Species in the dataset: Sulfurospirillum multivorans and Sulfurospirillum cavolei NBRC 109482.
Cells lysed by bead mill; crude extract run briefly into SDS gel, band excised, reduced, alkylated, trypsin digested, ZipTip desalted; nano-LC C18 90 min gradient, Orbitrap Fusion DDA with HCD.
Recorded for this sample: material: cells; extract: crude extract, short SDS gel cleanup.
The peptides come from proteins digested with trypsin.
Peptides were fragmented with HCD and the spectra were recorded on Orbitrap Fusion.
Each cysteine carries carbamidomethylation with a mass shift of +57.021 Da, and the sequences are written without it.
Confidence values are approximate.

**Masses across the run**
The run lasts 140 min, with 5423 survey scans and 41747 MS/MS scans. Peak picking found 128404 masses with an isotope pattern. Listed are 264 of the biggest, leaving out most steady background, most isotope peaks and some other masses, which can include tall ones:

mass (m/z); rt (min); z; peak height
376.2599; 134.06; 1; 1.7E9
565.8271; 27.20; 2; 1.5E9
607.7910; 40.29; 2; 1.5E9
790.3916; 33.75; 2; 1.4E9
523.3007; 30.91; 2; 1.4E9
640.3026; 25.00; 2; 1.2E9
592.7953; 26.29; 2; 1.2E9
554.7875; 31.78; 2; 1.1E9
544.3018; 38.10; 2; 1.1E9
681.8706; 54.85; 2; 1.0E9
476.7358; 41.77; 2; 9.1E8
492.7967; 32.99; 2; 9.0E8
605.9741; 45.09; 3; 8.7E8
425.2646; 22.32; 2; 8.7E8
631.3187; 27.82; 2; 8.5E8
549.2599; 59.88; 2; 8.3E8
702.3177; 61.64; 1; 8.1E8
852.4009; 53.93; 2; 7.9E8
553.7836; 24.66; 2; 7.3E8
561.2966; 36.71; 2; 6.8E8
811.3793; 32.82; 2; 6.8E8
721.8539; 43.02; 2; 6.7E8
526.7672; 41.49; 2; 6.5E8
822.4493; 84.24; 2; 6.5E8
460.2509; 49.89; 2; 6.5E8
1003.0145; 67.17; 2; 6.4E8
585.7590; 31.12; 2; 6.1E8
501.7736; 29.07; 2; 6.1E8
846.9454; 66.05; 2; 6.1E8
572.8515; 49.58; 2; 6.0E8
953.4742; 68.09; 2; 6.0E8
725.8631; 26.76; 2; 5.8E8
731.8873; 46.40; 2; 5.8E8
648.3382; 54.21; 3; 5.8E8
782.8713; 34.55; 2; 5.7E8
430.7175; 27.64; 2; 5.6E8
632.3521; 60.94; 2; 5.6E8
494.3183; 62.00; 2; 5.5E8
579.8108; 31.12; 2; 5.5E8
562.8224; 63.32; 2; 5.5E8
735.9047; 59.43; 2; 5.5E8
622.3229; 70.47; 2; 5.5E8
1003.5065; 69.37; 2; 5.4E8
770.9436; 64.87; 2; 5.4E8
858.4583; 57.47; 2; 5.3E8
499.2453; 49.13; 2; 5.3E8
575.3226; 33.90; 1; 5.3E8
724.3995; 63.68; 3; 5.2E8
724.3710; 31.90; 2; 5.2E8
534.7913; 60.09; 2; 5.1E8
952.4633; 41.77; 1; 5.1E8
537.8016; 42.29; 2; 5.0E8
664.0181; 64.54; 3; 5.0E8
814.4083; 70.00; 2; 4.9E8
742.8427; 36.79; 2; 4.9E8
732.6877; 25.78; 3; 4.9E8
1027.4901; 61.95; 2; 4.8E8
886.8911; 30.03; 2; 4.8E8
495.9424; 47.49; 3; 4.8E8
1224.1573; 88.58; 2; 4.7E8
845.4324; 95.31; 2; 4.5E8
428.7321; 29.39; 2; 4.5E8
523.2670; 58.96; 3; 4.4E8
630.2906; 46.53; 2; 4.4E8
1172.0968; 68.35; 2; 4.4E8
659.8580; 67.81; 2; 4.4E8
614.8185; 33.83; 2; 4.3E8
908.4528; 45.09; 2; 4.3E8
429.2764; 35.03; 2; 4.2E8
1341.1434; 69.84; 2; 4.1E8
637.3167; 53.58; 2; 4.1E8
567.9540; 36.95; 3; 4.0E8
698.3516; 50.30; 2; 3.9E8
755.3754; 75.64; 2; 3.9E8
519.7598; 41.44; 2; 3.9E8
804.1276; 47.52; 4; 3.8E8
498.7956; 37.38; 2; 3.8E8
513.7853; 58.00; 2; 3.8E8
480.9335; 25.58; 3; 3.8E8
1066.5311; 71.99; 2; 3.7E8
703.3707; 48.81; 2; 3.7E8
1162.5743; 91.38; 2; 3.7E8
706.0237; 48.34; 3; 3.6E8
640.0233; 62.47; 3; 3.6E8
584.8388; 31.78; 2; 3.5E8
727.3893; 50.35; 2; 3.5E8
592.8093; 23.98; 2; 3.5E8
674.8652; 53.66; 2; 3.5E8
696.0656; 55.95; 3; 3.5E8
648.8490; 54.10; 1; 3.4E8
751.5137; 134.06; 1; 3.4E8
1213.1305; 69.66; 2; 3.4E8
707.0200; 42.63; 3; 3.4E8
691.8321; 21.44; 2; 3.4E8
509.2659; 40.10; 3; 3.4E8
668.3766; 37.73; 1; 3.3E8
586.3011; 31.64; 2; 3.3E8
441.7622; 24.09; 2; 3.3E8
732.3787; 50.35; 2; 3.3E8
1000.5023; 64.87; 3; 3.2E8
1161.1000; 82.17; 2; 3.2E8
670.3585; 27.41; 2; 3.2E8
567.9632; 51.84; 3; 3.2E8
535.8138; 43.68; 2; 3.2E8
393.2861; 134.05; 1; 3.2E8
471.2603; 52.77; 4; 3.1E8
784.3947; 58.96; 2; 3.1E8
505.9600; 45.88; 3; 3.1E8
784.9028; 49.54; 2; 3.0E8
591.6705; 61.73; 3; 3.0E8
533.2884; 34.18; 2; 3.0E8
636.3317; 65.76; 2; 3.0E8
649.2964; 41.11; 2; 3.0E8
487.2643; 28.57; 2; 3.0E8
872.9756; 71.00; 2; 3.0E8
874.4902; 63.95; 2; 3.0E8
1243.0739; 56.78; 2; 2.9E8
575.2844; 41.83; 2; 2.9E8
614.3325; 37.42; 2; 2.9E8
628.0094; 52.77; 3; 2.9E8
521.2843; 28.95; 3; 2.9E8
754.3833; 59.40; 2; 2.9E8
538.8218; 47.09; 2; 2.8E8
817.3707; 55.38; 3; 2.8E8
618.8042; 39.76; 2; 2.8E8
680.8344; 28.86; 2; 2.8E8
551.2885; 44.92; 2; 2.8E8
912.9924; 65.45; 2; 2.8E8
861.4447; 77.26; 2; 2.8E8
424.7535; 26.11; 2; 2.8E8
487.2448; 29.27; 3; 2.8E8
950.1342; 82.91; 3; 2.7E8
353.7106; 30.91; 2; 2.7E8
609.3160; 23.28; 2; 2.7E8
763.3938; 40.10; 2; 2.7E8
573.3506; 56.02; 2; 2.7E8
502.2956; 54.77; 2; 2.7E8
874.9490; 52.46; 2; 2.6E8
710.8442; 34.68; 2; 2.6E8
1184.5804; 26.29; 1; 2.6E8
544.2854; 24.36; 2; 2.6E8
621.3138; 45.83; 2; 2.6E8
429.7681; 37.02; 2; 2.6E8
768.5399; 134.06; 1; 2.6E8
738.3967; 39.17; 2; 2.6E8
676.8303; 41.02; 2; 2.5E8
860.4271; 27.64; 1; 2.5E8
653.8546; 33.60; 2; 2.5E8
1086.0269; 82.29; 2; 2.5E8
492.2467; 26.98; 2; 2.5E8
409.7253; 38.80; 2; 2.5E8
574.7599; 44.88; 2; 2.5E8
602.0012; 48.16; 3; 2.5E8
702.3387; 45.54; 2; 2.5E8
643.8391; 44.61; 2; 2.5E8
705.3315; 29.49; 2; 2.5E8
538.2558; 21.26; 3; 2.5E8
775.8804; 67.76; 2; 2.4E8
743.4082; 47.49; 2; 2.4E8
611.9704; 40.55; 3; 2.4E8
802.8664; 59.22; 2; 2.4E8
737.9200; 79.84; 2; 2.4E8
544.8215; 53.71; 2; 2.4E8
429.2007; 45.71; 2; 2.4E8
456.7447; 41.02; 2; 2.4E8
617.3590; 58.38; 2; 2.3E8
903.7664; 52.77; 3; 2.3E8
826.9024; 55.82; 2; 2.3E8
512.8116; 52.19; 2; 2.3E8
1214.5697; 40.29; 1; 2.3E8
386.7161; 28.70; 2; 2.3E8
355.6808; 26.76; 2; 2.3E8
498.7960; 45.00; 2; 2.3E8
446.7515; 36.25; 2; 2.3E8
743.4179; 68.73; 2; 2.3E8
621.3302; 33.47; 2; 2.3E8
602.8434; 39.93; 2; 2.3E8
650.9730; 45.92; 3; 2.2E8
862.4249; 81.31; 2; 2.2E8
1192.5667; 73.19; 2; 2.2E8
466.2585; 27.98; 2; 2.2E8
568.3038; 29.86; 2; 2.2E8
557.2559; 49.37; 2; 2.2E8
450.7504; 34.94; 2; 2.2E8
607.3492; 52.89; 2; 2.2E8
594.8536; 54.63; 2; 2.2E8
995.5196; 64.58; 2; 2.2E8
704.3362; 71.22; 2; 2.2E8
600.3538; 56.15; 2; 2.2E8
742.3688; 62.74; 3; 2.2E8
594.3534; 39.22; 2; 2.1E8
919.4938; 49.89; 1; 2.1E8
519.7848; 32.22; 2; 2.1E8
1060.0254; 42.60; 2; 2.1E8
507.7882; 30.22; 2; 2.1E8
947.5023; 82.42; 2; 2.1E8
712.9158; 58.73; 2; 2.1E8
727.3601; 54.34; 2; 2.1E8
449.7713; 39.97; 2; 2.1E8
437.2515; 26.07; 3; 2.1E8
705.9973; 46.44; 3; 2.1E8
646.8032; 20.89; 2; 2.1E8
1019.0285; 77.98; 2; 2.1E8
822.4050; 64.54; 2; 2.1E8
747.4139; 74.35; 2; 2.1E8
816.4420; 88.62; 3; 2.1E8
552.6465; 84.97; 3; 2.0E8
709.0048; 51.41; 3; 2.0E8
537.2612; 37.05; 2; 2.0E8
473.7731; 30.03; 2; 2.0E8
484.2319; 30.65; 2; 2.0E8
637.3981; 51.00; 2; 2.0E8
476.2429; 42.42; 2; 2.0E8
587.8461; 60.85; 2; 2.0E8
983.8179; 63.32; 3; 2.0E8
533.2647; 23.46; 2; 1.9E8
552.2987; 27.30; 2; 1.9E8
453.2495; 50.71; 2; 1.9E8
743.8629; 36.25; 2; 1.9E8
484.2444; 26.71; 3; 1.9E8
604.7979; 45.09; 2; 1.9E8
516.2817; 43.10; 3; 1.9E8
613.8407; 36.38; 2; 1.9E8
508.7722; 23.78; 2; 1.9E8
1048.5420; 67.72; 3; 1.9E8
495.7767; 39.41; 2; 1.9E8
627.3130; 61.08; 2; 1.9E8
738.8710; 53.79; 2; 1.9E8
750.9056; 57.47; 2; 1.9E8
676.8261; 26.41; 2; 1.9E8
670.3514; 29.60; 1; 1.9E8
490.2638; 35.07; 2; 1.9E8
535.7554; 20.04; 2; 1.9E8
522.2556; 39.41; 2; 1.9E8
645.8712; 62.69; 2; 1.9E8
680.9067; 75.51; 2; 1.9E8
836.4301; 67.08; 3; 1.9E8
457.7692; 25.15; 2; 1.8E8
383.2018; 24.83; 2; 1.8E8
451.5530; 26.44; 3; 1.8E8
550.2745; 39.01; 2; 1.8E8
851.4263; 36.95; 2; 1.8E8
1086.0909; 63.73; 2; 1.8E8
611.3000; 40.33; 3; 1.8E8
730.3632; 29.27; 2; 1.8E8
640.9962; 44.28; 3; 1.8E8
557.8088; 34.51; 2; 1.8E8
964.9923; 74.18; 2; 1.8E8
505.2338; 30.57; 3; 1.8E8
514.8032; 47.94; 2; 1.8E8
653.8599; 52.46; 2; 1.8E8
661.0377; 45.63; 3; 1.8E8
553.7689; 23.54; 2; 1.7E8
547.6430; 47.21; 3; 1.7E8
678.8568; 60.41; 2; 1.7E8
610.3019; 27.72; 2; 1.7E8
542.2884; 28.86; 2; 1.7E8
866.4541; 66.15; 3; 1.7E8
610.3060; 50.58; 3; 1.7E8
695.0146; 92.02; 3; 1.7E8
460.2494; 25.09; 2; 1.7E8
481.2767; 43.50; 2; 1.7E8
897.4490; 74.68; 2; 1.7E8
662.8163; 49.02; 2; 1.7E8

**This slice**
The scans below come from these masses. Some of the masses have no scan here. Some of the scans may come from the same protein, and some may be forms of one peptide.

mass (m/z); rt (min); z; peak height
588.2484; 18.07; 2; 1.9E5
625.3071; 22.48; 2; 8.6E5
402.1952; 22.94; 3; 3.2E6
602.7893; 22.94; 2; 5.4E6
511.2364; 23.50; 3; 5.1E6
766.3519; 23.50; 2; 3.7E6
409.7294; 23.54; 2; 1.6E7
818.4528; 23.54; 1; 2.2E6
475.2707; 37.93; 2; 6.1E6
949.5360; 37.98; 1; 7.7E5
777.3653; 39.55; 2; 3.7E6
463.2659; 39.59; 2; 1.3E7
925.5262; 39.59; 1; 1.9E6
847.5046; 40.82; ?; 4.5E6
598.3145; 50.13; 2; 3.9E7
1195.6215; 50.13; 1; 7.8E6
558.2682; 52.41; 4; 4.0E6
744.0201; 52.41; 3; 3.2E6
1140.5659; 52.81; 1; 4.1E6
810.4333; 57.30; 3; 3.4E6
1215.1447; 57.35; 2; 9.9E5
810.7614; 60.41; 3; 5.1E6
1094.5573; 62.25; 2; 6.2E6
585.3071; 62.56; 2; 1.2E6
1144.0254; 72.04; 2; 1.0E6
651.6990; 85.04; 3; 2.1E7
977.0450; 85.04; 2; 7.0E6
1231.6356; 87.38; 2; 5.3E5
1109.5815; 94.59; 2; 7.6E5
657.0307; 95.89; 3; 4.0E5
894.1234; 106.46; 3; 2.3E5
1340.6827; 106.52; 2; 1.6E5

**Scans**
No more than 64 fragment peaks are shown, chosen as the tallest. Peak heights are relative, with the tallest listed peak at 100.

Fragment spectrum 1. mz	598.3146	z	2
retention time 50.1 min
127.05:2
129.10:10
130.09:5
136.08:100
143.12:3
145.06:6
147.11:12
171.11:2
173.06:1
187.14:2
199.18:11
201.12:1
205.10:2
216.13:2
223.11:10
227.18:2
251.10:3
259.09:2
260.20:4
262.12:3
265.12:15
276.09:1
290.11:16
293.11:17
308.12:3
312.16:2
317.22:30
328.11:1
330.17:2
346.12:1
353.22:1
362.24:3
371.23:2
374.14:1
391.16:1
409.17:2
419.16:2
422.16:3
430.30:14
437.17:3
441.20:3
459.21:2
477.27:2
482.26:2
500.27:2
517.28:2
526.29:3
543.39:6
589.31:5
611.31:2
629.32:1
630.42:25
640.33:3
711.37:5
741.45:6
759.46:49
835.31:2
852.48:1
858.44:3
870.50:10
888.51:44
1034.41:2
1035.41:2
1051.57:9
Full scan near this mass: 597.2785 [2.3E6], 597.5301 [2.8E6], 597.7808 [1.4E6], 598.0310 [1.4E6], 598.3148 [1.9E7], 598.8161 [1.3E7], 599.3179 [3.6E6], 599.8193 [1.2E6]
Likeliest peptide: GSYEESLIGLK
How sure: almost certain
Protein: Membrane-bound NiFe hydrogenase large subunit (hydB, A0AA86DZD7)
Peak identities: immonium Y at 136.08 | y7 at 759.46 | y8 at 888.51 | y3 at 317.22 | y6 at 630.42 | int. YE at 293.11 | b3-18 at 290.11 | int. YE-28 at 265.12 | y4 at 430.30 | y1 at 147.11 | int. LI-28 at 199.18 | y8-18 at 870.50 | y1-18 at 129.10 | int. SY-28 at 223.11 | y9 at 1051.57 | y7-18 at 741.45 | b2 at 145.06 | y5 at 543.39 | y1-17 at 130.09 | precursor-18^2 at 589.31 | y2 at 260.20 | b3 at 308.12 | y9^2 at 526.29 | int. YEE at 422.16 | int. SY at 251.10 | int. IG-28 at 143.12 | b4 at 437.17 | int. EE at 259.09 | int. LI at 227.18 | a4 at 409.17 | b4-18 at 419.16 | y9-18^2 at 517.28 | y7-18^2 at 371.23 | b2-18 at 127.05 | int. EESL at 459.21 | int. ESL at 330.17 | int. IG at 171.11 | int. ESL-18 at 312.16 | int. SL at 201.12 | int. EES-18 at 328.11 | int. EES at 346.12

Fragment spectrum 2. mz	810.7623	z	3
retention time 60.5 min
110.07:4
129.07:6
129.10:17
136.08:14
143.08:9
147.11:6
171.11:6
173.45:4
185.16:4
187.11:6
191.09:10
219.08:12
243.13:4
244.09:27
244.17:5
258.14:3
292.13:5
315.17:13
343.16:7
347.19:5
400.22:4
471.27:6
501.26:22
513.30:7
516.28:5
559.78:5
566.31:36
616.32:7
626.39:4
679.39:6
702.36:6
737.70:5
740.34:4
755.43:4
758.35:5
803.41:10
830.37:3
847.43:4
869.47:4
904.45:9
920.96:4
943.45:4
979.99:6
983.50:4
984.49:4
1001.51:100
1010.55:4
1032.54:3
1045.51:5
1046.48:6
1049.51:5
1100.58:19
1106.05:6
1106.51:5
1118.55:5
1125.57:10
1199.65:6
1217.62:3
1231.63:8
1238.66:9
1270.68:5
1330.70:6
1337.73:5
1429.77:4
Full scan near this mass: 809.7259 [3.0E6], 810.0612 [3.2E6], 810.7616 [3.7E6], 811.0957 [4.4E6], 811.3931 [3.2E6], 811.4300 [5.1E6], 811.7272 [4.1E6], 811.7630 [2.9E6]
Likeliest peptide: IKN[+0.9840]GVIENYQAVVPTTWNASPK
How sure: highly likely
Protein: Membrane-bound NiFe hydrogenase large subunit (hydB, A0AA86DZD7)
Peak identities: y9 at 1001.51 | int. EN at 244.09 | y9^2 at 501.26 | y10 at 1100.58 | y1-18 at 129.10 | immonium Y at 136.08 | y7 at 803.41 | y8 at 904.45 | b11 at 1231.63 | b5 at 513.30 | b11^2 at 616.32 | y1 at 147.11 | b12 at 1330.70 | y11 at 1199.65 | y6 at 702.36 | int. AV at 171.11 | y2 at 244.17 | y5 at 516.28 | int. YQ at 292.13 | y12 at 1270.68 | y9-18 at 983.50 | int. KN[+0.9840]GV at 400.22 | b8 at 869.47 | int. IE at 243.13 | b6 at 626.39 | b7 at 755.43 | b13 at 1429.77 | b9 at 1032.54

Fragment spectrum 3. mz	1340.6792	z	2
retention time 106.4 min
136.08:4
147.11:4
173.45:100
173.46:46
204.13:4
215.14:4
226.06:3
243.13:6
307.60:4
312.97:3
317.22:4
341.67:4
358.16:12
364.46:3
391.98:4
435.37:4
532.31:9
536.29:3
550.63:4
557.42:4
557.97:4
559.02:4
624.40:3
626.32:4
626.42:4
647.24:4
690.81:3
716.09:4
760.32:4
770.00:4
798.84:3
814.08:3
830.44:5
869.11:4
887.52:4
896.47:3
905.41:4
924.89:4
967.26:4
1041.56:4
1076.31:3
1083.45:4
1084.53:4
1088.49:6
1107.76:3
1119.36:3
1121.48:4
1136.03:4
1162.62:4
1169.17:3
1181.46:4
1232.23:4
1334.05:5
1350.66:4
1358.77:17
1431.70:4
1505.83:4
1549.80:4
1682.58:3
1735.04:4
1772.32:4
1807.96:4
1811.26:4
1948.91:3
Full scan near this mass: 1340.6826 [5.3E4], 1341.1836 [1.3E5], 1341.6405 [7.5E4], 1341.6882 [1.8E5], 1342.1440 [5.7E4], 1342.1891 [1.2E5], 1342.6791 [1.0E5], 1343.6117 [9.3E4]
Likeliest peptide: IEDIECINTSFPNFIELLSQIGK
How sure: almost certain
Protein: 3-phosphoshikimate 1-carboxyvinyltransferase (aroA, A0AA86AKS6)
Peak identities: y12 at 1358.77 | b3 at 358.16 | y5 at 532.31 | b2 at 243.13 | b9 at 1088.49 | y8 at 887.52 | y16 at 1807.96 | y2 at 204.13 | b6 at 760.32 | y3 at 317.22 | y1 at 147.11 | a2 at 215.14 | y13 at 1505.83

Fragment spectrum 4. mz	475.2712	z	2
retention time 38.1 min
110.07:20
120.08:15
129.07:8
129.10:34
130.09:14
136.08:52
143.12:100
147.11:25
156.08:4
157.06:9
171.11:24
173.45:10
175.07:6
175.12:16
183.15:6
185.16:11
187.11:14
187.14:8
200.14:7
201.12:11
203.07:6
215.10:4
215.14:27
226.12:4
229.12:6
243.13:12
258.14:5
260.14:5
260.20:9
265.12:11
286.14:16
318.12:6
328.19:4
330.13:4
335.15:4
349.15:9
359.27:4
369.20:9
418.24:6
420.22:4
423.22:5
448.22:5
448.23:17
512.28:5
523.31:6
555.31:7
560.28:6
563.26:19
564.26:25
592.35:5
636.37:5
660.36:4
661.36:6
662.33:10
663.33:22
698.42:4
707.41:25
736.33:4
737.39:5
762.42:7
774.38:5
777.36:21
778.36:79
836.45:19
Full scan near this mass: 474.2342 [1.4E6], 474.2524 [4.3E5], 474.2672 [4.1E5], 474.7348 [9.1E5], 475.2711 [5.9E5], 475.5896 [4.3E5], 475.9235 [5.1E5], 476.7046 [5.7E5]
Likeliest peptide: IEAYNVLK
How sure: almost certain
Protein: 3-phosphoshikimate 1-carboxyvinyltransferase (aroA, A0AA86AKS6)
Peak identities: immonium Y at 136.08 | y1-18 at 129.10 | a2 at 215.14 | y1 at 147.11 | y6 at 707.41 | y7 at 836.45 | y1-17 at 130.09 | b2 at 243.13 | int. AYN at 349.15 | y2 at 260.20 | y5 at 636.37 | int. AYNV at 448.22 | y3 at 359.27

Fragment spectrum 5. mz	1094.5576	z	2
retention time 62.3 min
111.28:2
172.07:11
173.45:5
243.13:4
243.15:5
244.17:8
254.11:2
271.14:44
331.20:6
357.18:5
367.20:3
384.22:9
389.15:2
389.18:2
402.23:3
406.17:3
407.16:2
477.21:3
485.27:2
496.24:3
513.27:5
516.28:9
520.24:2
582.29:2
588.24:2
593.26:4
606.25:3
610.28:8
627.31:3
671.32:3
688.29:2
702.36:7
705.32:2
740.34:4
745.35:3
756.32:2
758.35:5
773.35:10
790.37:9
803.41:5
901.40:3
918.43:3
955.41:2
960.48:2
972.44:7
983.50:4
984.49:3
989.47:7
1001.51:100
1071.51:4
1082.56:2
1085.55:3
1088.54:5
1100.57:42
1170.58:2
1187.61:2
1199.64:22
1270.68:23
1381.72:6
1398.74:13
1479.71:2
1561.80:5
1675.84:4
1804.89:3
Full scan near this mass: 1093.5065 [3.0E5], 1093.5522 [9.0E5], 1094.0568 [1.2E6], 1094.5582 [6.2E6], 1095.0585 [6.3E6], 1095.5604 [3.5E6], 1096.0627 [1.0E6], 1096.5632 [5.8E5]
Compared with scan 2, the neutral mass is about 242.16 Da lighter. Shared peaks include scan 2's y2, y5, y6, y7, y9, y10, y11 and y12. Shifted by that mass: that scan's b5 to 271.14 (b3 here), b6 to 384.22 (b4 here), b7 to 513.27 (b5 here), b8 to 627.31 (b6 here), b9 to 790.37 (b7 here).
Likeliest peptide: NGVIENYQAVVPTTWNASPK
How sure: almost certain
Protein: Membrane-bound NiFe hydrogenase large subunit (hydB, A0AA86DZD7)
Peak identities: y9 at 1001.51 | b3 at 271.14 | y10 at 1100.57 | y12 at 1270.68 | y11 at 1199.64 | y13 at 1398.74 | b2 at 172.07 | b7-17 at 773.35 | b7 at 790.37 | y5 at 516.28 | b4 at 384.22 | b6-17 at 610.28 | y2 at 244.17 | b9 at 989.47 | y6 at 702.36 | b9-17 at 972.44 | y13-17 at 1381.72 | y3 at 331.20 | int. IEN at 357.18 | a3 at 243.15 | y14 at 1561.80 | b5 at 513.27 | y7 at 803.41 | b10 at 1088.54 | y9-18 at 983.50 | y15 at 1675.84 | b10-17 at 1071.51 | int. IE at 243.13 | int. PTTWNA at 671.32 | b5-17 at 496.24 | b8-17 at 901.40 | precursor-18^2 at 1085.55 | int. NYQA at 477.21 | b6 at 627.31 | b8 at 918.43 | y16 at 1804.89 | y9-17 at 984.49 | y4 at 402.23 | int. NYQ at 406.17 | b4-17 at 367.20 | int. IENY at 520.24 | b11 at 1187.61 | int. TTW at 389.18 | b11-17 at 1170.58 | b3-17 at 254.11 | int. ENY-18 at 389.15 | a5 at 485.27 | int. ENY at 407.16 | y10-18 at 1082.56

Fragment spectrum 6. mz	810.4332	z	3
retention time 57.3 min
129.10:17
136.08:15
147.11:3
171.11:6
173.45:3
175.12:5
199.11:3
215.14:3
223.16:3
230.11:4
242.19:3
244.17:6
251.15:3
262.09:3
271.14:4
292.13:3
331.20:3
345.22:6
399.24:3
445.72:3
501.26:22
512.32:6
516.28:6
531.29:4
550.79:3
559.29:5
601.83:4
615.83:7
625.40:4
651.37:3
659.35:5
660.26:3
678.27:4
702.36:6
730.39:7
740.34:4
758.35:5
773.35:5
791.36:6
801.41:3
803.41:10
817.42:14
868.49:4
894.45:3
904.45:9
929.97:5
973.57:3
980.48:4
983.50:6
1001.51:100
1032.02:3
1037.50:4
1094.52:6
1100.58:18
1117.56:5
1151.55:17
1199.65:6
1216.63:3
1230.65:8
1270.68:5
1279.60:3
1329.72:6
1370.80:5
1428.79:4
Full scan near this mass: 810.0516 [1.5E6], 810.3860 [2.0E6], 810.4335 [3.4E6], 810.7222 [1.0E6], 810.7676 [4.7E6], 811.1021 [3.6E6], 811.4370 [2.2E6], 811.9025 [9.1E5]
Against scan 2, this peptide measures about 0.99 Da lighter. Shared peaks include that scan's y6, y7, y8, y9, y9^2, y10, y11 and y12. Shifted by that mass, divided by the ion's charge: scan 2's b5 to 512.32, b6 to 625.40, b8 to 868.49, b11 to 1230.65, b11^2 to 615.83.
Likeliest peptide: IKNGVIENYQAVVPTTWNASPK
How sure: almost certain
Protein: Membrane-bound NiFe hydrogenase large subunit (hydB, A0AA86DZD7)
Peak identities: y9 at 1001.51 | y9^2 at 501.26 | y10 at 1100.58 | y1-18 at 129.10 | immonium Y at 136.08 | y7 at 803.41 | y8 at 904.45 | b11 at 1230.65 | b11^2 at 615.83 | b12 at 1329.72 | b5 at 512.32 | y11 at 1199.65 | y2 at 244.17 | int. AV at 171.11 | y6 at 702.36 | y5 at 516.28 | y9-18 at 983.50 | y12 at 1270.68 | b6 at 625.40 | b13 at 1428.79 | int. NGV at 271.14 | b8 at 868.49 | int. PT at 199.11 | y3 at 331.20 | y10^2 at 550.79 | y1 at 147.11 | int. KNGV at 399.24 | int. YQ at 292.13 | b2 at 242.19
Probable second peptide in the scan: QEASFDIVASTQGGGYSAQADAVR, charge 3, m/z 810.05; its peaks: y1 at 175.12 | y3 at 345.22 | y5 at 531.29 | y6 at 659.35 | b6 at 678.27 | y7 at 730.39 | b7 at 791.36 | y8 at 817.42 | y9 at 980.48 | y10 at 1037.50 | y11 at 1094.52 | y12 at 1151.55 | y13 at 1279.60

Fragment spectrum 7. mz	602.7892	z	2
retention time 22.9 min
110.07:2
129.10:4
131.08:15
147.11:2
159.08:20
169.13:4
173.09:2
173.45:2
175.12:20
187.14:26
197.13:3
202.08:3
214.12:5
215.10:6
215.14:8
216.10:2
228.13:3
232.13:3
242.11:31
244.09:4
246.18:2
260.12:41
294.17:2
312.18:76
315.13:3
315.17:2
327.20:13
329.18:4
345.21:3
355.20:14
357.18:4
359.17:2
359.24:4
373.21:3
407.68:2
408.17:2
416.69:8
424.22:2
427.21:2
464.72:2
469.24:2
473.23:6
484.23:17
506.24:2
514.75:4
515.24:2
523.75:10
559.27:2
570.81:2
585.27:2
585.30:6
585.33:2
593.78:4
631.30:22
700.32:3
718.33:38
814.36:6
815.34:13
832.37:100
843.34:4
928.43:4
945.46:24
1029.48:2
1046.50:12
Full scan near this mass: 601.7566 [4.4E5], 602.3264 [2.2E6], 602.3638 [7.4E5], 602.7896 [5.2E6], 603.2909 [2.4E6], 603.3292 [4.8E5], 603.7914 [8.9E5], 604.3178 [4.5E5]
Likeliest peptide: SATINSFGDHR
How sure: almost certain
Protein: 3-phosphoshikimate 1-carboxyvinyltransferase (aroA, A0AA86AKS6)
Peak identities: y7 at 832.37 | y2 at 312.18 | b3 at 260.12 | y6 at 718.33 | b3-18 at 242.11 | int. TI-28 at 187.14 | y8 at 945.46 | y5 at 631.30 | y1 at 175.12 | b2 at 159.08 | y4 at 484.23 | a2 at 131.08 | b4-18 at 355.20 | y7-17 at 815.34 | y9 at 1046.50 | y9^2 at 523.75 | int. TI at 215.14 | y7^2 at 416.69 | y8^2 at 473.23 | y7-18 at 814.36 | int. TIN at 329.18 | precursor-18^2 at 593.78 | y9-18^2 at 514.75 | y8-17 at 928.43 | a4 at 345.21 | int. NS at 202.08 | int. TI-18 at 197.13 | a3 at 232.13 | b4 at 373.21 | y6-18 at 700.32 | int. IN at 228.13 | y2-18 at 294.17 | y8-17^2 at 464.72 | y9-17^2 at 515.24 | y10^2 at 559.27 | y9-17 at 1029.48 | y3 at 427.21 | y7-17^2 at 408.17 | b5-18 at 469.24 | int. AT at 173.09 | y7-18^2 at 407.68 | int. INS at 315.17 | immonium H at 110.07

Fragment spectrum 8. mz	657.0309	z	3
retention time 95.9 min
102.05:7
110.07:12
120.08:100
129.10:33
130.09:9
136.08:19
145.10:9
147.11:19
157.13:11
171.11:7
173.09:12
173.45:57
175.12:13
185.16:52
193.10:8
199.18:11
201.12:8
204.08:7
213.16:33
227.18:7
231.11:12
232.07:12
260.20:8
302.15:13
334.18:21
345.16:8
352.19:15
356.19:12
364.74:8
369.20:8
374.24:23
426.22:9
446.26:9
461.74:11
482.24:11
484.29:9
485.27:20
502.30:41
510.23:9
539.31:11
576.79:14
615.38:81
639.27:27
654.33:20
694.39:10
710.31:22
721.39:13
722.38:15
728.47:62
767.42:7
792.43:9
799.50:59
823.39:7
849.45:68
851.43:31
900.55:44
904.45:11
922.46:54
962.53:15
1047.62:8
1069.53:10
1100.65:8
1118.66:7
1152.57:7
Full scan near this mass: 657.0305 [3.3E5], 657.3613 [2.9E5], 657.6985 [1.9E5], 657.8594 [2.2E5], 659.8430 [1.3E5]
Likeliest peptide: VIADH[+15.9949]GLEAFTALIQNLK
How sure: more likely than not
Protein: Membrane-bound NiFe hydrogenase large subunit (hydB, A0AA86DZD7), if the peptide is right
Peak identities: immonium F at 120.08 | y5 at 615.38 | y6 at 728.47 | y7 at 799.50 | b9 at 922.46 | a2 at 185.16 | y8 at 900.55 | y4 at 502.30 | b2 at 213.16 | y1-18 at 129.10 | b8 at 851.43 | y3 at 374.24 | y4-17 at 485.27 | y1 at 147.11 | b7 at 722.38 | b11-18^2 at 576.79 | int. IQN at 356.19 | immonium H at 110.07 | int. TA at 173.09 | b9^2 at 461.74 | b9-18 at 904.45 | int. LI-28 at 199.18 | b10 at 1069.53 | a7 at 694.39 | int. TA-28 at 145.10 | y1-17 at 130.09 | y4-18 at 484.29 | b8^2 at 426.22 | y9 at 1047.62 | y10-18 at 1100.65 | y2 at 260.20 | y6^2 at 364.74 | immonium E at 102.05 | b11-18 at 1152.57 | y10 at 1118.66 | int. GL at 171.11 | int. LI at 227.18

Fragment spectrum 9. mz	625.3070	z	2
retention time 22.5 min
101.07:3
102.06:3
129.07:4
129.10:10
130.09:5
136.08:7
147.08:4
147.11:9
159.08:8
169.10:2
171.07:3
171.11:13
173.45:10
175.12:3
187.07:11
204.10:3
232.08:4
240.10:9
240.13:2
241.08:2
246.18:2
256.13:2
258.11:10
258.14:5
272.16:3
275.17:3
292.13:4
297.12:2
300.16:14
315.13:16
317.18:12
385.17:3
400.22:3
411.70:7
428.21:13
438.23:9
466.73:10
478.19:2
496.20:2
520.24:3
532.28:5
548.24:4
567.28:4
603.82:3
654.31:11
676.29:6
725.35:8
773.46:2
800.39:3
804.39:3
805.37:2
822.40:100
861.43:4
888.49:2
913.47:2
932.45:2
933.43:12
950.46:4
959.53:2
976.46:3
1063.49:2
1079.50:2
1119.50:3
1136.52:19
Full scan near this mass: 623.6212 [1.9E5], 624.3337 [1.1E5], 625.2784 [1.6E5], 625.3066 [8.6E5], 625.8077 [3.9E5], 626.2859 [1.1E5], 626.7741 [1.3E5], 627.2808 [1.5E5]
Likeliest peptide: IGEQPASEYQK
How sure: almost certain
Protein: DNA helicase RecQ (recQ, A0AA86E016)
Peak identities: y7 at 822.40 | y10 at 1136.52 | int. GEQ at 315.13 | b3 at 300.16 | b2 at 171.11 | b4 at 428.21 | y8-17 at 933.43 | int. GE at 187.07 | y5 at 654.31 | int. EQ at 258.11 | y8-18^2 at 466.73 | y1-18 at 129.10 | y1 at 147.11 | int. EQ-18 at 240.10 | y3 at 438.23 | int. AS at 159.08 | y6 at 725.35 | immonium Y at 136.08 | y7^2 at 411.70 | int. PASEYQ at 676.29 | y1-17 at 130.09 | y2-17 at 258.14 | y4 at 567.28 | int. YQ at 292.13 | y8 at 950.46 | int. PASEY at 548.24 | int. PASE at 385.17 | y2 at 275.17 | y10-17 at 1119.50 | y7-18 at 804.39 | immonium E at 102.06 | immonium Q at 101.07 | a3 at 272.16 | a4 at 400.22 | int. GEQ-18 at 297.12 | y9 at 1079.50 | y8-18 at 932.45 | y7-17 at 805.37 | int. PA at 169.10 | int. PAS at 256.13

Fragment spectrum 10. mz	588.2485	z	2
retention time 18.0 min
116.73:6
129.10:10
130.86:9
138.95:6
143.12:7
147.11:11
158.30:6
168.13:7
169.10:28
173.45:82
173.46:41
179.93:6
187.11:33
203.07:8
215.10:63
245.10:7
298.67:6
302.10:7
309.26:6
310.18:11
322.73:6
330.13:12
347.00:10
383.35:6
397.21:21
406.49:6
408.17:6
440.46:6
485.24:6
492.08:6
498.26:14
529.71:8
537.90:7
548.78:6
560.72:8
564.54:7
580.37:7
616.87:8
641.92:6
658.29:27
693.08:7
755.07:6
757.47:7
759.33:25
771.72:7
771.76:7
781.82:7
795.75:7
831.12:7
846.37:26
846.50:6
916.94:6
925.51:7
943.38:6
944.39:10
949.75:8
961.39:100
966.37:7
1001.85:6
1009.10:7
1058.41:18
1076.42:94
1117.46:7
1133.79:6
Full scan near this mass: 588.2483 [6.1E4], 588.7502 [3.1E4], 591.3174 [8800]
Likeliest peptide: VDDSTCTSYK
How sure: almost certain
Protein: Membrane-bound NiFe hydrogenase large subunit (hydB, A0AA86DZD7)
Peak identities: y8 at 961.39 | y9 at 1076.42 | b2 at 215.10 | a2 at 187.11 | y5 at 658.29 | y7 at 846.37 | y6 at 759.33 | y3 at 397.21 | y9-18 at 1058.41 | y4 at 498.26 | b3 at 330.13 | y2 at 310.18 | y1 at 147.11 | y1-18 at 129.10 | y9-18^2 at 529.71 | int. DS at 203.07 | y8-18 at 943.38

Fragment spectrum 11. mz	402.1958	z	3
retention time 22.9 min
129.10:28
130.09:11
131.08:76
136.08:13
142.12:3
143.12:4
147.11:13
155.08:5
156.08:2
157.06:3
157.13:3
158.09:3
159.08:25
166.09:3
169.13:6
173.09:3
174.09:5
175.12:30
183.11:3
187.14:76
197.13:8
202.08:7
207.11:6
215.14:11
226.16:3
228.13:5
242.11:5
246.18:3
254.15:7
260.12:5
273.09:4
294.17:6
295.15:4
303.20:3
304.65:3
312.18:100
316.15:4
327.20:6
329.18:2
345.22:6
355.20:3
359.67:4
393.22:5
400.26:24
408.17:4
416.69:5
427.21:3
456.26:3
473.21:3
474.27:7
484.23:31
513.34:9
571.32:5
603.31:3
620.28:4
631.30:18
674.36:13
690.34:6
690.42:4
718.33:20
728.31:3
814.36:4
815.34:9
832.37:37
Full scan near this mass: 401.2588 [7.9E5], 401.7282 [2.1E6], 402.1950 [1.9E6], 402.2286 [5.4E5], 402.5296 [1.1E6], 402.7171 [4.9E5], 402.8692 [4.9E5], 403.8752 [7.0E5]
The same neutral mass as scan 7, at another charge and at about the same time. The peaks in common include scan 7's y1, y2, y3, y4, y5, y6, y7 and y7^2.
Likeliest peptide: SATINSFGDHR
How sure: almost certain
Protein: 3-phosphoshikimate 1-carboxyvinyltransferase (aroA, A0AA86AKS6)
Peak identities: y2 at 312.18 | a2 at 131.08 | int. TI-28 at 187.14 | y7 at 832.37 | y4 at 484.23 | y1 at 175.12 | b2 at 159.08 | y6 at 718.33 | y5 at 631.30 | int. TI at 215.14 | y7-17 at 815.34 | int. TI-18 at 197.13 | int. NS at 202.08 | y2-18 at 294.17 | int. AT-18 at 155.08 | int. NS-28 at 174.09 | b3-18 at 242.11 | b3 at 260.12 | y7^2 at 416.69 | y6^2 at 359.67 | y7-18 at 814.36 | y2-17 at 295.15 | y5^2 at 316.15 | y7-17^2 at 408.17 | y3 at 427.21 | y1-17 at 158.09 | int. AT at 173.09 | b4-18 at 355.20 | int. TIN at 329.18
Probable second peptide in the scan: IGGVEAVR, charge 2, m/z 400.73; its peaks: b3 at 228.13 | b4 at 327.20 | y3 at 345.22 | y4 at 474.27

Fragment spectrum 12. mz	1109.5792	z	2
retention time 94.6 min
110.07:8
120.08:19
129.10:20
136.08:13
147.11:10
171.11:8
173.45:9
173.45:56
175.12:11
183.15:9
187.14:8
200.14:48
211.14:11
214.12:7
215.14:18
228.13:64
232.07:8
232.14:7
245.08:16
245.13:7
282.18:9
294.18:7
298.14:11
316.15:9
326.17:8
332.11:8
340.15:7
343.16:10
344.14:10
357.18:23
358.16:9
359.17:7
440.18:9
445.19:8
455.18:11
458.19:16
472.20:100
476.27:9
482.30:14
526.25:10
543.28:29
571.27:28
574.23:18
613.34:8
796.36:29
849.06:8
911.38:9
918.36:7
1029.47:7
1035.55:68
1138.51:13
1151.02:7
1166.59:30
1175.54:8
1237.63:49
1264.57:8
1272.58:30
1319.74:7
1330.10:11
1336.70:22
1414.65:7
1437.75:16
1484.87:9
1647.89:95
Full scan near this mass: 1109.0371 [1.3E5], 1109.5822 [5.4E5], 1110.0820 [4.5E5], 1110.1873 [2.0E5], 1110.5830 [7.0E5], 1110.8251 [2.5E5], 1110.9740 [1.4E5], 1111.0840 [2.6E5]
Likeliest peptide: NIEDVPLTVAMPAFMISELK
How sure: almost certain
Protein: Flagellar biosynthetic protein FliP (fliP, A0AA86ALH5)
Peak identities: b4 at 472.20 | y15 at 1647.89 | y9 at 1035.55 | b2 at 228.13 | y11 at 1237.63 | a2 at 200.14 | y10 at 1166.59 | a5 at 543.28 | b5 at 571.27 | b3 at 357.18 | y12 at 1336.70 | y1-18 at 129.10 | immonium F at 120.08 | int. LT at 215.14 | y13 at 1437.75 | int. ED at 245.08 | int. PLTVA at 482.30 | b4-17 at 455.18 | int. PL at 211.14 | int. EDV at 344.14 | y1 at 147.11 | y4 at 476.27 | int. IED at 358.16 | int. PL-28 at 183.15 | int. VA at 171.11 | int. LT-28 at 187.14 | int. PLTVAM at 613.34 | b3-17 at 340.15

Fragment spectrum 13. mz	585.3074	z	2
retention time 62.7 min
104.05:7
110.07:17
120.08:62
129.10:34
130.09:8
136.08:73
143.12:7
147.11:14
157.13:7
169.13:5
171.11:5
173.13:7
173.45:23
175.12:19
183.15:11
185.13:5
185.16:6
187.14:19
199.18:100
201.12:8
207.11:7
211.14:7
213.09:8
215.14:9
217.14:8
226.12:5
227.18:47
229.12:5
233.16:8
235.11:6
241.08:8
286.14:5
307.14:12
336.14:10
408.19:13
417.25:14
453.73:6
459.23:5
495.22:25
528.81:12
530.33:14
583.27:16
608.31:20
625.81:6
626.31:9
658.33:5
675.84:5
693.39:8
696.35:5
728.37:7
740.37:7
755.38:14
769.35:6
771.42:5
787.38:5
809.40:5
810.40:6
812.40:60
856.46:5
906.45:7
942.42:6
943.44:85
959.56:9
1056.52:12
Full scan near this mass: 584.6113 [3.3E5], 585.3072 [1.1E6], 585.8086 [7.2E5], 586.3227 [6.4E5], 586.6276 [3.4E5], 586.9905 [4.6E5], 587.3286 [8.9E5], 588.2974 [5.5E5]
Likeliest peptide: LLMGFLSTCK
How sure: almost certain
Protein: 3-phosphoshikimate 1-carboxyvinyltransferase (aroA, A0AA86AKS6)
Peak identities: a2 at 199.18 | y8 at 943.44 | immonium F at 120.08 | y7 at 812.40 | b2 at 227.18 | y1-18 at 129.10 | y4 at 495.22 | y5 at 608.31 | y1 at 147.11 | y6 at 755.38 | y3 at 408.19 | y2 at 307.14 | y9 at 1056.52 | int. MGF at 336.14 | int. LS at 201.12 | y1-17 at 130.09 | int. LS-28 at 173.13 | immonium M at 104.05

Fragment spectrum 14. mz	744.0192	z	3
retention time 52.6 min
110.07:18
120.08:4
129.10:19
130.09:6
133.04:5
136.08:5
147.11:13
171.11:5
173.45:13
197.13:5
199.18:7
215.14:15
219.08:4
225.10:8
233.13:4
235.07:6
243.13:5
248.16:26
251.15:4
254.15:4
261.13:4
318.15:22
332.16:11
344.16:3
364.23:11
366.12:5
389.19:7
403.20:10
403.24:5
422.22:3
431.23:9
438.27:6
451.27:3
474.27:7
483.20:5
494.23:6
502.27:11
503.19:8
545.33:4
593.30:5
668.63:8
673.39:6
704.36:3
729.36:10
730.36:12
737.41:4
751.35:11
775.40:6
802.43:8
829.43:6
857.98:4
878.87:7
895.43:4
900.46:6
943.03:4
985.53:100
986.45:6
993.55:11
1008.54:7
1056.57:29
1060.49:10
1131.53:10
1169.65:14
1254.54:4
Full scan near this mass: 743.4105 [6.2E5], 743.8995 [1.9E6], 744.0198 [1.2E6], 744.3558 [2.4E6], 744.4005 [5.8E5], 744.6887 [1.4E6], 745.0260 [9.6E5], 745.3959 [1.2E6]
Likeliest peptide: IIHSYDPCLACAVHVMDTK
How sure: almost certain
Protein: Membrane-bound NiFe hydrogenase large subunit (hydB, A0AA86DZD7)
Peak identities: y2 at 248.16 | y1-18 at 129.10 | immonium H at 110.07 | y1 at 147.11 | y6 at 730.36 | b3 at 364.23 | y13^2 at 751.35 | b6 at 729.36 | y9 at 1060.49 | y10 at 1131.53 | int. HSYD at 503.19 | y17^3 at 668.63 | a2 at 199.18 | y7 at 829.43 | y1-17 at 130.09 | b8 at 986.45 | y4 at 494.23 | y8 at 900.46 | immonium Y at 136.08 | int. HVMD at 483.20 | immonium C(cam) at 133.04 | y5 at 593.30 | b4 at 451.27
Probable second peptide in the scan: VAM[+15.9949]IAPIALEEGTR, charge 2, m/z 743.90; its peaks: b2 at 171.11 | b3 at 318.15 | b4 at 431.23 | b5 at 502.27 | y6 at 704.36 | y7 at 775.40 | y9 at 985.53 | y10 at 1056.57 | y11 at 1169.65

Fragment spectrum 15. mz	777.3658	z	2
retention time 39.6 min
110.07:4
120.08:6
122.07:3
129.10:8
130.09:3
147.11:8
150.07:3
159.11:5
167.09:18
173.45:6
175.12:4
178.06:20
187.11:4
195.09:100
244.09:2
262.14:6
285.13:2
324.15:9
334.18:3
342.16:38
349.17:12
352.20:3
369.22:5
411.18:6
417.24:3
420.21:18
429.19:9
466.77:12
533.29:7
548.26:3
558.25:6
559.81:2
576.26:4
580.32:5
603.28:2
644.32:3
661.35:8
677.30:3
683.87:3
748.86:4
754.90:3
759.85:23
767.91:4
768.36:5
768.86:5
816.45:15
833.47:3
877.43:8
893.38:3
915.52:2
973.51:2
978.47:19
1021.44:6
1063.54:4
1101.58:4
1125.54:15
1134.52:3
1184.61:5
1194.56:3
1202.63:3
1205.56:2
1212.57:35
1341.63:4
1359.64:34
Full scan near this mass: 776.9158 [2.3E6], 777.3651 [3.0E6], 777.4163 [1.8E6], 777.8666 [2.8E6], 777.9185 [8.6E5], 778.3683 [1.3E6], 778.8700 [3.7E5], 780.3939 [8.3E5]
Likeliest peptide: GHFSFTTDQIASDK
How sure: almost certain
Protein: 3-phosphoshikimate 1-carboxyvinyltransferase (aroA, A0AA86AKS6)
Peak identities: b2 at 195.09 | b3 at 342.16 | y11 at 1212.57 | y12 at 1359.64 | y9 at 978.47 | y4 at 420.21 | a2 at 167.09 | y10 at 1125.54 | y3 at 349.17 | b4 at 429.19 | b3-18 at 324.15 | y8 at 877.43 | y6 at 661.35 | y1-18 at 129.10 | y1 at 147.11 | y5 at 533.29 | immonium F at 120.08 | b9 at 1021.44 | b4-18 at 411.18 | y2 at 262.14 | b5-18 at 558.25 | precursor-18^2 M+1 at 768.86 | precursor-18^2 at 768.36 | immonium H at 110.07 | y13^2 at 748.86 | b5 at 576.26 | y12-18 at 1341.63 | y6-17 at 644.32 | b6 at 677.30 | y1-17 at 130.09 | b10 at 1134.52 | b8 at 893.38 | y11-18 at 1194.56 | a5 at 548.26 | b11 at 1205.56 | int. HF at 285.13 | int. DQ at 244.09 | b11^2 at 603.28

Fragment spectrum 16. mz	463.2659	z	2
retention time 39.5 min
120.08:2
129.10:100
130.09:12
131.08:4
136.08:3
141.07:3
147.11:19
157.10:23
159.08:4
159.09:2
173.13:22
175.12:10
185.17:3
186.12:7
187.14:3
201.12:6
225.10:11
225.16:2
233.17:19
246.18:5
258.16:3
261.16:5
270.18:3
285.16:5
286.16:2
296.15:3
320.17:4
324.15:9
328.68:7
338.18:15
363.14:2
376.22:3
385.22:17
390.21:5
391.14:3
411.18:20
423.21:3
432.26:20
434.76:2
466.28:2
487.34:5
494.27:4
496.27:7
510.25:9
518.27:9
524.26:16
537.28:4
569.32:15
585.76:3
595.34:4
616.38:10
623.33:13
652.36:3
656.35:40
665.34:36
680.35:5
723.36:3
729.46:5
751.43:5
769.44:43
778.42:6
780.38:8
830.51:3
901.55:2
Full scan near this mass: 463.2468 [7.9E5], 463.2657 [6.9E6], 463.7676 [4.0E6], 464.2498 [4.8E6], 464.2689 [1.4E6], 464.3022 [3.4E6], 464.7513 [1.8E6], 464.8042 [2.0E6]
Likeliest peptide: GVLSHWVK
How sure: almost certain
Protein: Membrane-bound NiFe hydrogenase large subunit (hydB, A0AA86DZD7)
Peak identities: a2 at 129.10 | y6 at 769.44 | y5 at 656.35 | b2 at 157.10 | int. LS-28 at 173.13 | y3 at 432.26 | int. SHW at 411.18 | y1 at 147.11 | y6^2 at 385.22 | int. LSHW at 524.26 | int. LSH at 338.18 | y4 at 569.32 | y1-17 at 130.09 | int. SH at 225.10 | int. SHWV at 510.25 | int. HW at 324.15 | y5^2 at 328.68 | int. LS at 201.12 | b6 at 680.35 | y4^2 at 285.16 | y2 at 246.18 | b7^2 at 390.21 | y6-18 at 751.43 | int. LSH-18 at 320.17 | b5 at 494.27 | int. HWV at 423.21 | b3 at 270.18 | int. WV-28 at 258.16 | a6 at 652.36 | y6-18^2 at 376.22 | int. HW-28 at 296.15 | int. WV at 286.16 | a5 at 466.28 | immonium W at 159.09 | y7^2 at 434.76
Probable second peptide in the scan: GTNVDATIEALKR, charge 3, m/z 463.26; its peaks: b2 at 159.08 | y1 at 175.12 | y4 at 487.34 | y5 at 616.38 | y6 at 729.46 | y7 at 830.51 | y8 at 901.55

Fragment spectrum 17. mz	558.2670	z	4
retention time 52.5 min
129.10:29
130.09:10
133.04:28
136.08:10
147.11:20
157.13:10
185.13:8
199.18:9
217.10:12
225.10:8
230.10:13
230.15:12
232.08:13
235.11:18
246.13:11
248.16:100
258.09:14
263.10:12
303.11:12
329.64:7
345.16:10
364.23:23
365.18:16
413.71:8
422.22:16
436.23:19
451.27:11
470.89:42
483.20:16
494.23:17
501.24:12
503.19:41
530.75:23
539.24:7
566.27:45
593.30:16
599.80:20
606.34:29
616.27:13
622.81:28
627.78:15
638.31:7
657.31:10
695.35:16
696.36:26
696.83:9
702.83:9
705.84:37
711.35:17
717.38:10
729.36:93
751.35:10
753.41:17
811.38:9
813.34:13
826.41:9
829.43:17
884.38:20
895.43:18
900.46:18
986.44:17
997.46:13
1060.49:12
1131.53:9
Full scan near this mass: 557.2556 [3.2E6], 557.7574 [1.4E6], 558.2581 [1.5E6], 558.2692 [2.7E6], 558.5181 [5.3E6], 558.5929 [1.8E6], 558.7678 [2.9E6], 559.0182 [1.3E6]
The same neutral mass as scan 14, at another charge and at about the same time. Shared peaks include scan 14's y2, y4, y5, y7, y8, y9, y10 and y13^2.
Likeliest peptide: IIHSYDPCLACAVHVMDTK
How sure: almost certain
Protein: Membrane-bound NiFe hydrogenase large subunit (hydB, A0AA86DZD7)
Peak identities: y2 at 248.16 | b6 at 729.36 | y10^2 at 566.27 | int. HSYD at 503.19 | y1-18 at 129.10 | immonium C(cam) at 133.04 | y11^2 at 622.81 | b3 at 364.23 | y9^2 at 530.75 | y1 at 147.11 | y8 at 900.46 | b8 at 986.44 | y4 at 494.23 | y7 at 829.43 | b6-18 at 711.35 | y5 at 593.30 | int. HVMD at 483.20 | b6^2 at 365.18 | int. PC at 258.09 | int. PC-28 at 230.10 | int. AC at 232.08 | y9 at 1060.49 | y13^3 at 501.24 | int. ACA at 303.11 | y2-18 at 230.15 | b4 at 451.27 | immonium Y at 136.08 | int. LA-28 at 157.13 | int. CLA at 345.16 | y1-17 at 130.09 | y13^2 at 751.35 | y10 at 1131.53 | y12^2 at 702.83 | b7 at 826.41 | a2 at 199.18 | b7^2 at 413.71 | int. HS at 225.10 | int. LA at 185.13

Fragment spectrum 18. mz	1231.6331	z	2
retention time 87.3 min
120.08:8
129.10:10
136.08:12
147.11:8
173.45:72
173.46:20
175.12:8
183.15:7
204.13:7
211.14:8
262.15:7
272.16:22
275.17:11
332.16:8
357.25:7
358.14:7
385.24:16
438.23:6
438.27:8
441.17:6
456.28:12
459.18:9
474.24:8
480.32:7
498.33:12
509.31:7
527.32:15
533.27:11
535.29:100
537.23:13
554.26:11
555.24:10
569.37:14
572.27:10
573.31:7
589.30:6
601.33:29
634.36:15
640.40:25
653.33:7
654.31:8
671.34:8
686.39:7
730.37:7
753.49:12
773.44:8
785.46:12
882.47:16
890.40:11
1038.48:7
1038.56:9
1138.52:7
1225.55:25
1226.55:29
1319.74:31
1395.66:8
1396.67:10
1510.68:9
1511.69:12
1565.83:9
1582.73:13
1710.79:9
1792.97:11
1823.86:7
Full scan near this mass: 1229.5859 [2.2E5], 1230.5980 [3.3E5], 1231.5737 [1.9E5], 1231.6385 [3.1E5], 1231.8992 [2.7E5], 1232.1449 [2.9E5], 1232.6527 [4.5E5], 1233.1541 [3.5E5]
Likeliest peptide: SALILAALQADGISTFCEPELSR
How sure: almost certain
Protein: 3-phosphoshikimate 1-carboxyvinyltransferase (aroA, A0AA86AKS6)
Peak identities: y5 at 601.33 | y10 M+1 at 1226.55 | b7 at 640.40 | y10 at 1225.55 | b3 at 272.16 | b4 at 385.24 | b6 at 569.37 | b8 at 753.49 | y13 M+1 at 1511.69 | b5 at 498.33 | y7 at 890.40 | y12 M+1 at 1396.67 | y13 at 1510.68 | y12 at 1395.66 | immonium F at 120.08 | y1 at 175.12 | y6 at 730.37 | y2 at 262.15 | b5-18 at 480.32 | a4 at 357.25 | y9 at 1138.52

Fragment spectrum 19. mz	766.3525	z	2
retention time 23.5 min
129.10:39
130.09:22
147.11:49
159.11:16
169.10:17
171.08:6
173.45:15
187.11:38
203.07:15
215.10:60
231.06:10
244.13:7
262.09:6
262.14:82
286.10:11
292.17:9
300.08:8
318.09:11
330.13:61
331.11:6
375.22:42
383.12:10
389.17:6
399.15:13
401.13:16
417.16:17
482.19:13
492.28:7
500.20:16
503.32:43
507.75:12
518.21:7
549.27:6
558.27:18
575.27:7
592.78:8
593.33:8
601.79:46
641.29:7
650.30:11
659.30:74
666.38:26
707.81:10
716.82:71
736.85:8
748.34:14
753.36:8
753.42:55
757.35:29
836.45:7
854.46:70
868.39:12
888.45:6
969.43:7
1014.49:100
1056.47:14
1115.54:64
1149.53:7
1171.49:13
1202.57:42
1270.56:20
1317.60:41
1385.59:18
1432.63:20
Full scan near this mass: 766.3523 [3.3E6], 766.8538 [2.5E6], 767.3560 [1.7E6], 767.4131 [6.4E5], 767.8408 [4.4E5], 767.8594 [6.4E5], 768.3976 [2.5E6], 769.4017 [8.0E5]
Against scan 10, the neutral mass is about 356.21 Da heavier. The peaks in common include that scan's b2, b3 and y1. Moved by the same mass: scan 10's y2 to 666.38 (y5 here), y3 to 753.42 (y6 here), y4 to 854.46 (y7 here), y5 to 1014.49 (y8 here), y6 to 1115.54 (y9 here).
Likeliest peptide: VDDSTCTSYKIDK
How sure: almost certain
Protein: Membrane-bound NiFe hydrogenase large subunit (hydB, A0AA86DZD7)
Peak identities: y8 at 1014.49 | y2 at 262.14 | y11^2 at 659.30 | y12^2 at 716.82 | y7 at 854.46 | y9 at 1115.54 | b3 at 330.13 | b2 at 215.10 | y6 at 753.42 | y1 at 147.11 | y10^2 at 601.79 | y4 at 503.32 | y10 at 1202.57 | y3 at 375.22 | y11 at 1317.60 | y1-18 at 129.10 | a2 at 187.11 | precursor-18^2 at 757.35 | y5 at 666.38 | y1-17 at 130.09 | y12 at 1432.63 | b11 at 1270.56 | y9^2 at 558.27 | b12 at 1385.59 | b4 at 417.16 | b5-18 at 500.20 | int. DS at 203.07 | b4-18 at 399.15 | y8^2 at 507.75 | int. DDS at 318.09 | y11-18^2 at 650.30 | y12-18^2 at 707.81 | int. DD at 231.06 | int. YK at 292.17 | y10-18^2 at 592.78 | int. DDS-18 at 300.08 | b5 at 518.21 | y7-18 at 836.45 | int. SYKI at 492.28 | y2-18 at 244.13 | y9-18^2 at 549.27 | int. TC at 262.09 | a4 at 389.17

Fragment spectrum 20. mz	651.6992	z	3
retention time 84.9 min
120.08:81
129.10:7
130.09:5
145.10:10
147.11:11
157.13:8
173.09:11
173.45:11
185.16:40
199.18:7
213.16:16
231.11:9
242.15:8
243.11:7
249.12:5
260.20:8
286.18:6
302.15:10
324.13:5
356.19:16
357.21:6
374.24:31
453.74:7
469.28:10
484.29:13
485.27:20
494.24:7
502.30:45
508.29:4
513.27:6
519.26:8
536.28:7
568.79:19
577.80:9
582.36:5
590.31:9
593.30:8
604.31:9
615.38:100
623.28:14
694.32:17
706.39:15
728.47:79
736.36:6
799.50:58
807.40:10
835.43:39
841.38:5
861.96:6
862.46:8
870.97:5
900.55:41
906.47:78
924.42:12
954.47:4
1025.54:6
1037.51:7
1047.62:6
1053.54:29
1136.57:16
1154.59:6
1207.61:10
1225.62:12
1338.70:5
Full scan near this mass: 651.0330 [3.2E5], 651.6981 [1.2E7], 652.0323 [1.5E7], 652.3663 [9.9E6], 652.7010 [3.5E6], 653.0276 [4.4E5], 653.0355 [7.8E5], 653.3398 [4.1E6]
Likeliest peptide: VIADHGLEAFTALIQNLK
How sure: almost certain
Protein: Membrane-bound NiFe hydrogenase large subunit (hydB, A0AA86DZD7)
Peak identities: y5 at 615.38 | immonium F at 120.08 | y6 at 728.47 | b9 at 906.47 | y7 at 799.50 | y4 at 502.30 | y8 at 900.55 | a2 at 185.16 | b8 at 835.43 | y3 at 374.24 | b10 at 1053.54 | y4-17 at 485.27 | b11-18^2 at 568.79 | b11-18 at 1136.57 | int. IQN at 356.19 | b2 at 213.16 | b7 at 706.39 | y4-18 at 484.29 | b12 at 1225.62 | y1 at 147.11 | int. TA at 173.09 | b12-18 at 1207.61 | int. TA-28 at 145.10 | int. LIQN at 469.28 | b12-18^2 at 604.31 | int. FT-18 at 231.11 | b11^2 at 577.80 | int. IQ at 242.15 | y2 at 260.20 | y16-18^2 M+1 at 862.46 | b6 at 593.30 | b5 at 536.28 | y1-18 at 129.10 | int. QN at 243.11 | b9^2 at 453.74 | int. TAL at 286.18 | y3-17 at 357.21 | y9 at 1047.62 | a10 at 1025.54 | y16-18^2 at 861.96 | b11 at 1154.59 | y1-17 at 130.09 | int. ADH at 324.13 | y16^2 at 870.97 | b13 at 1338.70 | int. FT at 249.12 | a5 at 508.29

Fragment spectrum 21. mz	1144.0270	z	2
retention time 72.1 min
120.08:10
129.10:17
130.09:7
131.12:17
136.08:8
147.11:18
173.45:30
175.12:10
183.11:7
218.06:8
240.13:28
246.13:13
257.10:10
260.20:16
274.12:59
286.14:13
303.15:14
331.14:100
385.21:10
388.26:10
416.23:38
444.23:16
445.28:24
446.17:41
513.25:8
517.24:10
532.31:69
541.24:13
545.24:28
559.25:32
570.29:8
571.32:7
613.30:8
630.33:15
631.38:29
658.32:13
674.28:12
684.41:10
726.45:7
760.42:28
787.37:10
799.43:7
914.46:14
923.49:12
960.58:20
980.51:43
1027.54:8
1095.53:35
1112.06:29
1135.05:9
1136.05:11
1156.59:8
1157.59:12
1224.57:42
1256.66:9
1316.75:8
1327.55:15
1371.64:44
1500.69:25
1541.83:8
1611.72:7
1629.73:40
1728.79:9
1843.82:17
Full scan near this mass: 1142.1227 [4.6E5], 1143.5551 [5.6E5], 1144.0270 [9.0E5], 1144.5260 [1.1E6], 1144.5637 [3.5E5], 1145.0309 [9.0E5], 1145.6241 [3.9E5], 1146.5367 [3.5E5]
Likeliest peptide: LCGIDVEEFEDGYEVSGGALK
How sure: almost certain
Protein: 3-phosphoshikimate 1-carboxyvinyltransferase (aroA, A0AA86AKS6)
Peak identities: b3 at 331.14 | y6 at 532.31 | b2 at 274.12 | y13 at 1371.64 | y10 at 980.51 | y12 at 1224.57 | int. CGID at 446.17 | y15 at 1629.73 | a4 at 416.23 | y11 at 1095.53 | b5 at 559.25 | y7 at 631.38 | y8 at 760.42 | y14 at 1500.69 | y5 at 445.28 | y1 at 147.11 | y1-18 at 129.10 | y17 at 1843.82 | y2 at 260.20 | b4 at 444.23 | a6 at 630.33 | a3 at 303.15 | b5-18 at 541.24 | int. GID at 286.14 | a2 at 246.13 | b6 at 658.32 | y9 at 923.49 | y4 at 388.26 | b7 at 787.37 | int. GIDV at 385.21 | immonium F at 120.08 | y16 at 1728.79 | int. CG at 218.06 | immonium Y at 136.08 | y1-17 at 130.09 | y15-18 at 1611.72

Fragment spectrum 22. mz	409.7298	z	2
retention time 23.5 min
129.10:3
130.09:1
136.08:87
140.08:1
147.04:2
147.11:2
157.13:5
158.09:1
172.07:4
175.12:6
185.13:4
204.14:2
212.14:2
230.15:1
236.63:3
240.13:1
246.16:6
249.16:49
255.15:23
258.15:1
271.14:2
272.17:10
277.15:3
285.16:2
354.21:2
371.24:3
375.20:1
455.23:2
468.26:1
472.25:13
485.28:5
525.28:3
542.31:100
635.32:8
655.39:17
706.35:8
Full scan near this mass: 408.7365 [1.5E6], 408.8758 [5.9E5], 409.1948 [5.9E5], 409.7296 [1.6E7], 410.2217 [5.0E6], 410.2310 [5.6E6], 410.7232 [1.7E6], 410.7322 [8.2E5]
Likeliest peptide: YIGNVPR
How sure: almost certain
Protein: Membrane-bound NiFe hydrogenase large subunit (hydB, A0AA86DZD7)
Peak identities: y5 at 542.31 | immonium Y at 136.08 | a2 at 249.16 | y2-17 at 255.15 | y6 at 655.39 | y2 at 272.17 | y1 at 175.12 | y4 at 485.28 | int. GN at 172.07 | b2 at 277.15 | y3 at 371.24 | y5-17 at 525.28 | int. GNV at 271.14 | y3-17 at 354.21 | int. IGN at 285.16 | y1-17 at 158.09 | y4-17 at 468.26

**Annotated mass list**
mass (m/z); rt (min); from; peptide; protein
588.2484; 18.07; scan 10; VDDSTCTSYK; hydB
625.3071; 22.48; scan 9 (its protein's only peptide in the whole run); IGEQPASEYQK; recQ (rests on one peptide)
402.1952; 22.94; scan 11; SATINSFGDHR; aroA
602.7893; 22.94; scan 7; SATINSFGDHR; aroA
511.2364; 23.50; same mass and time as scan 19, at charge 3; VDDSTCTSYKIDK; hydB
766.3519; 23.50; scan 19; VDDSTCTSYKIDK; hydB
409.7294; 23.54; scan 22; YIGNVPR; hydB
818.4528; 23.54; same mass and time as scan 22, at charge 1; YIGNVPR; hydB
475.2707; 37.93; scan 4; IEAYNVLK; aroA
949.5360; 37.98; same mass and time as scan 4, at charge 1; IEAYNVLK; aroA
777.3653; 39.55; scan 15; GHFSFTTDQIASDK; aroA
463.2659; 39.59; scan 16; GVLSHWVK; hydB
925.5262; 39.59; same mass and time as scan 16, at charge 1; GVLSHWVK; hydB
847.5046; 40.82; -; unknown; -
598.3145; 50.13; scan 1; GSYEESLIGLK; hydB
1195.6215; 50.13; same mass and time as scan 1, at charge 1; GSYEESLIGLK; hydB
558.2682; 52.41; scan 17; IIHSYDPCLACAVHVMDTK; hydB
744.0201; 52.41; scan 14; IIHSYDPCLACAVHVMDTK; hydB
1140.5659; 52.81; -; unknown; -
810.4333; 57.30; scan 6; IKNGVIENYQAVVPTTWNASPK; hydB
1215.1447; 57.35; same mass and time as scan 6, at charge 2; IKNGVIENYQAVVPTTWNASPK; hydB
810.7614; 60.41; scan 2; IKN[+0.9840]GVIENYQAVVPTTWNASPK; hydB
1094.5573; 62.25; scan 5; NGVIENYQAVVPTTWNASPK; hydB
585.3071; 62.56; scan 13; LLMGFLSTCK; aroA
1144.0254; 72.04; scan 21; LCGIDVEEFEDGYEVSGGALK; aroA
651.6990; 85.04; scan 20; VIADHGLEAFTALIQNLK; hydB
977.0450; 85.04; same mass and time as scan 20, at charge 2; VIADHGLEAFTALIQNLK; hydB
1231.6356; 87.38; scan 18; SALILAALQADGISTFCEPELSR; aroA
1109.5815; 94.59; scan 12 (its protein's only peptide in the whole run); NIEDVPLTVAMPAFMISELK; fliP (rests on one peptide)
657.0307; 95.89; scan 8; VIADH[+15.9949]GLEAFTALIQNLK (uncertain); hydB, if the peptide is right
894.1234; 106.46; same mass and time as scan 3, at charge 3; IEDIECINTSFPNFIELLSQIGK; aroA
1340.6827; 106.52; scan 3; IEDIECINTSFPNFIELLSQIGK; aroA

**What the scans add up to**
- Scans 1, 2, 5, 6, 10, 14, 16, 17, 19, 20 and 22: 9 peptides of Membrane-bound NiFe hydrogenase large subunit (hydB, A0AA86DZD7). These scans cover residues 444-474, 482-518, 525-535 and 548-566 of its 582 residues. Scan 8 may belong here too.
- Scans 3, 4, 7, 11, 13, 15, 18 and 21: 7 peptides of 3-phosphoshikimate 1-carboxyvinyltransferase (aroA, A0AA86AKS6). These scans cover residues 10-23, 99-108, 172-194, 265-272, 355-386 and 402-424 of its 427 residues.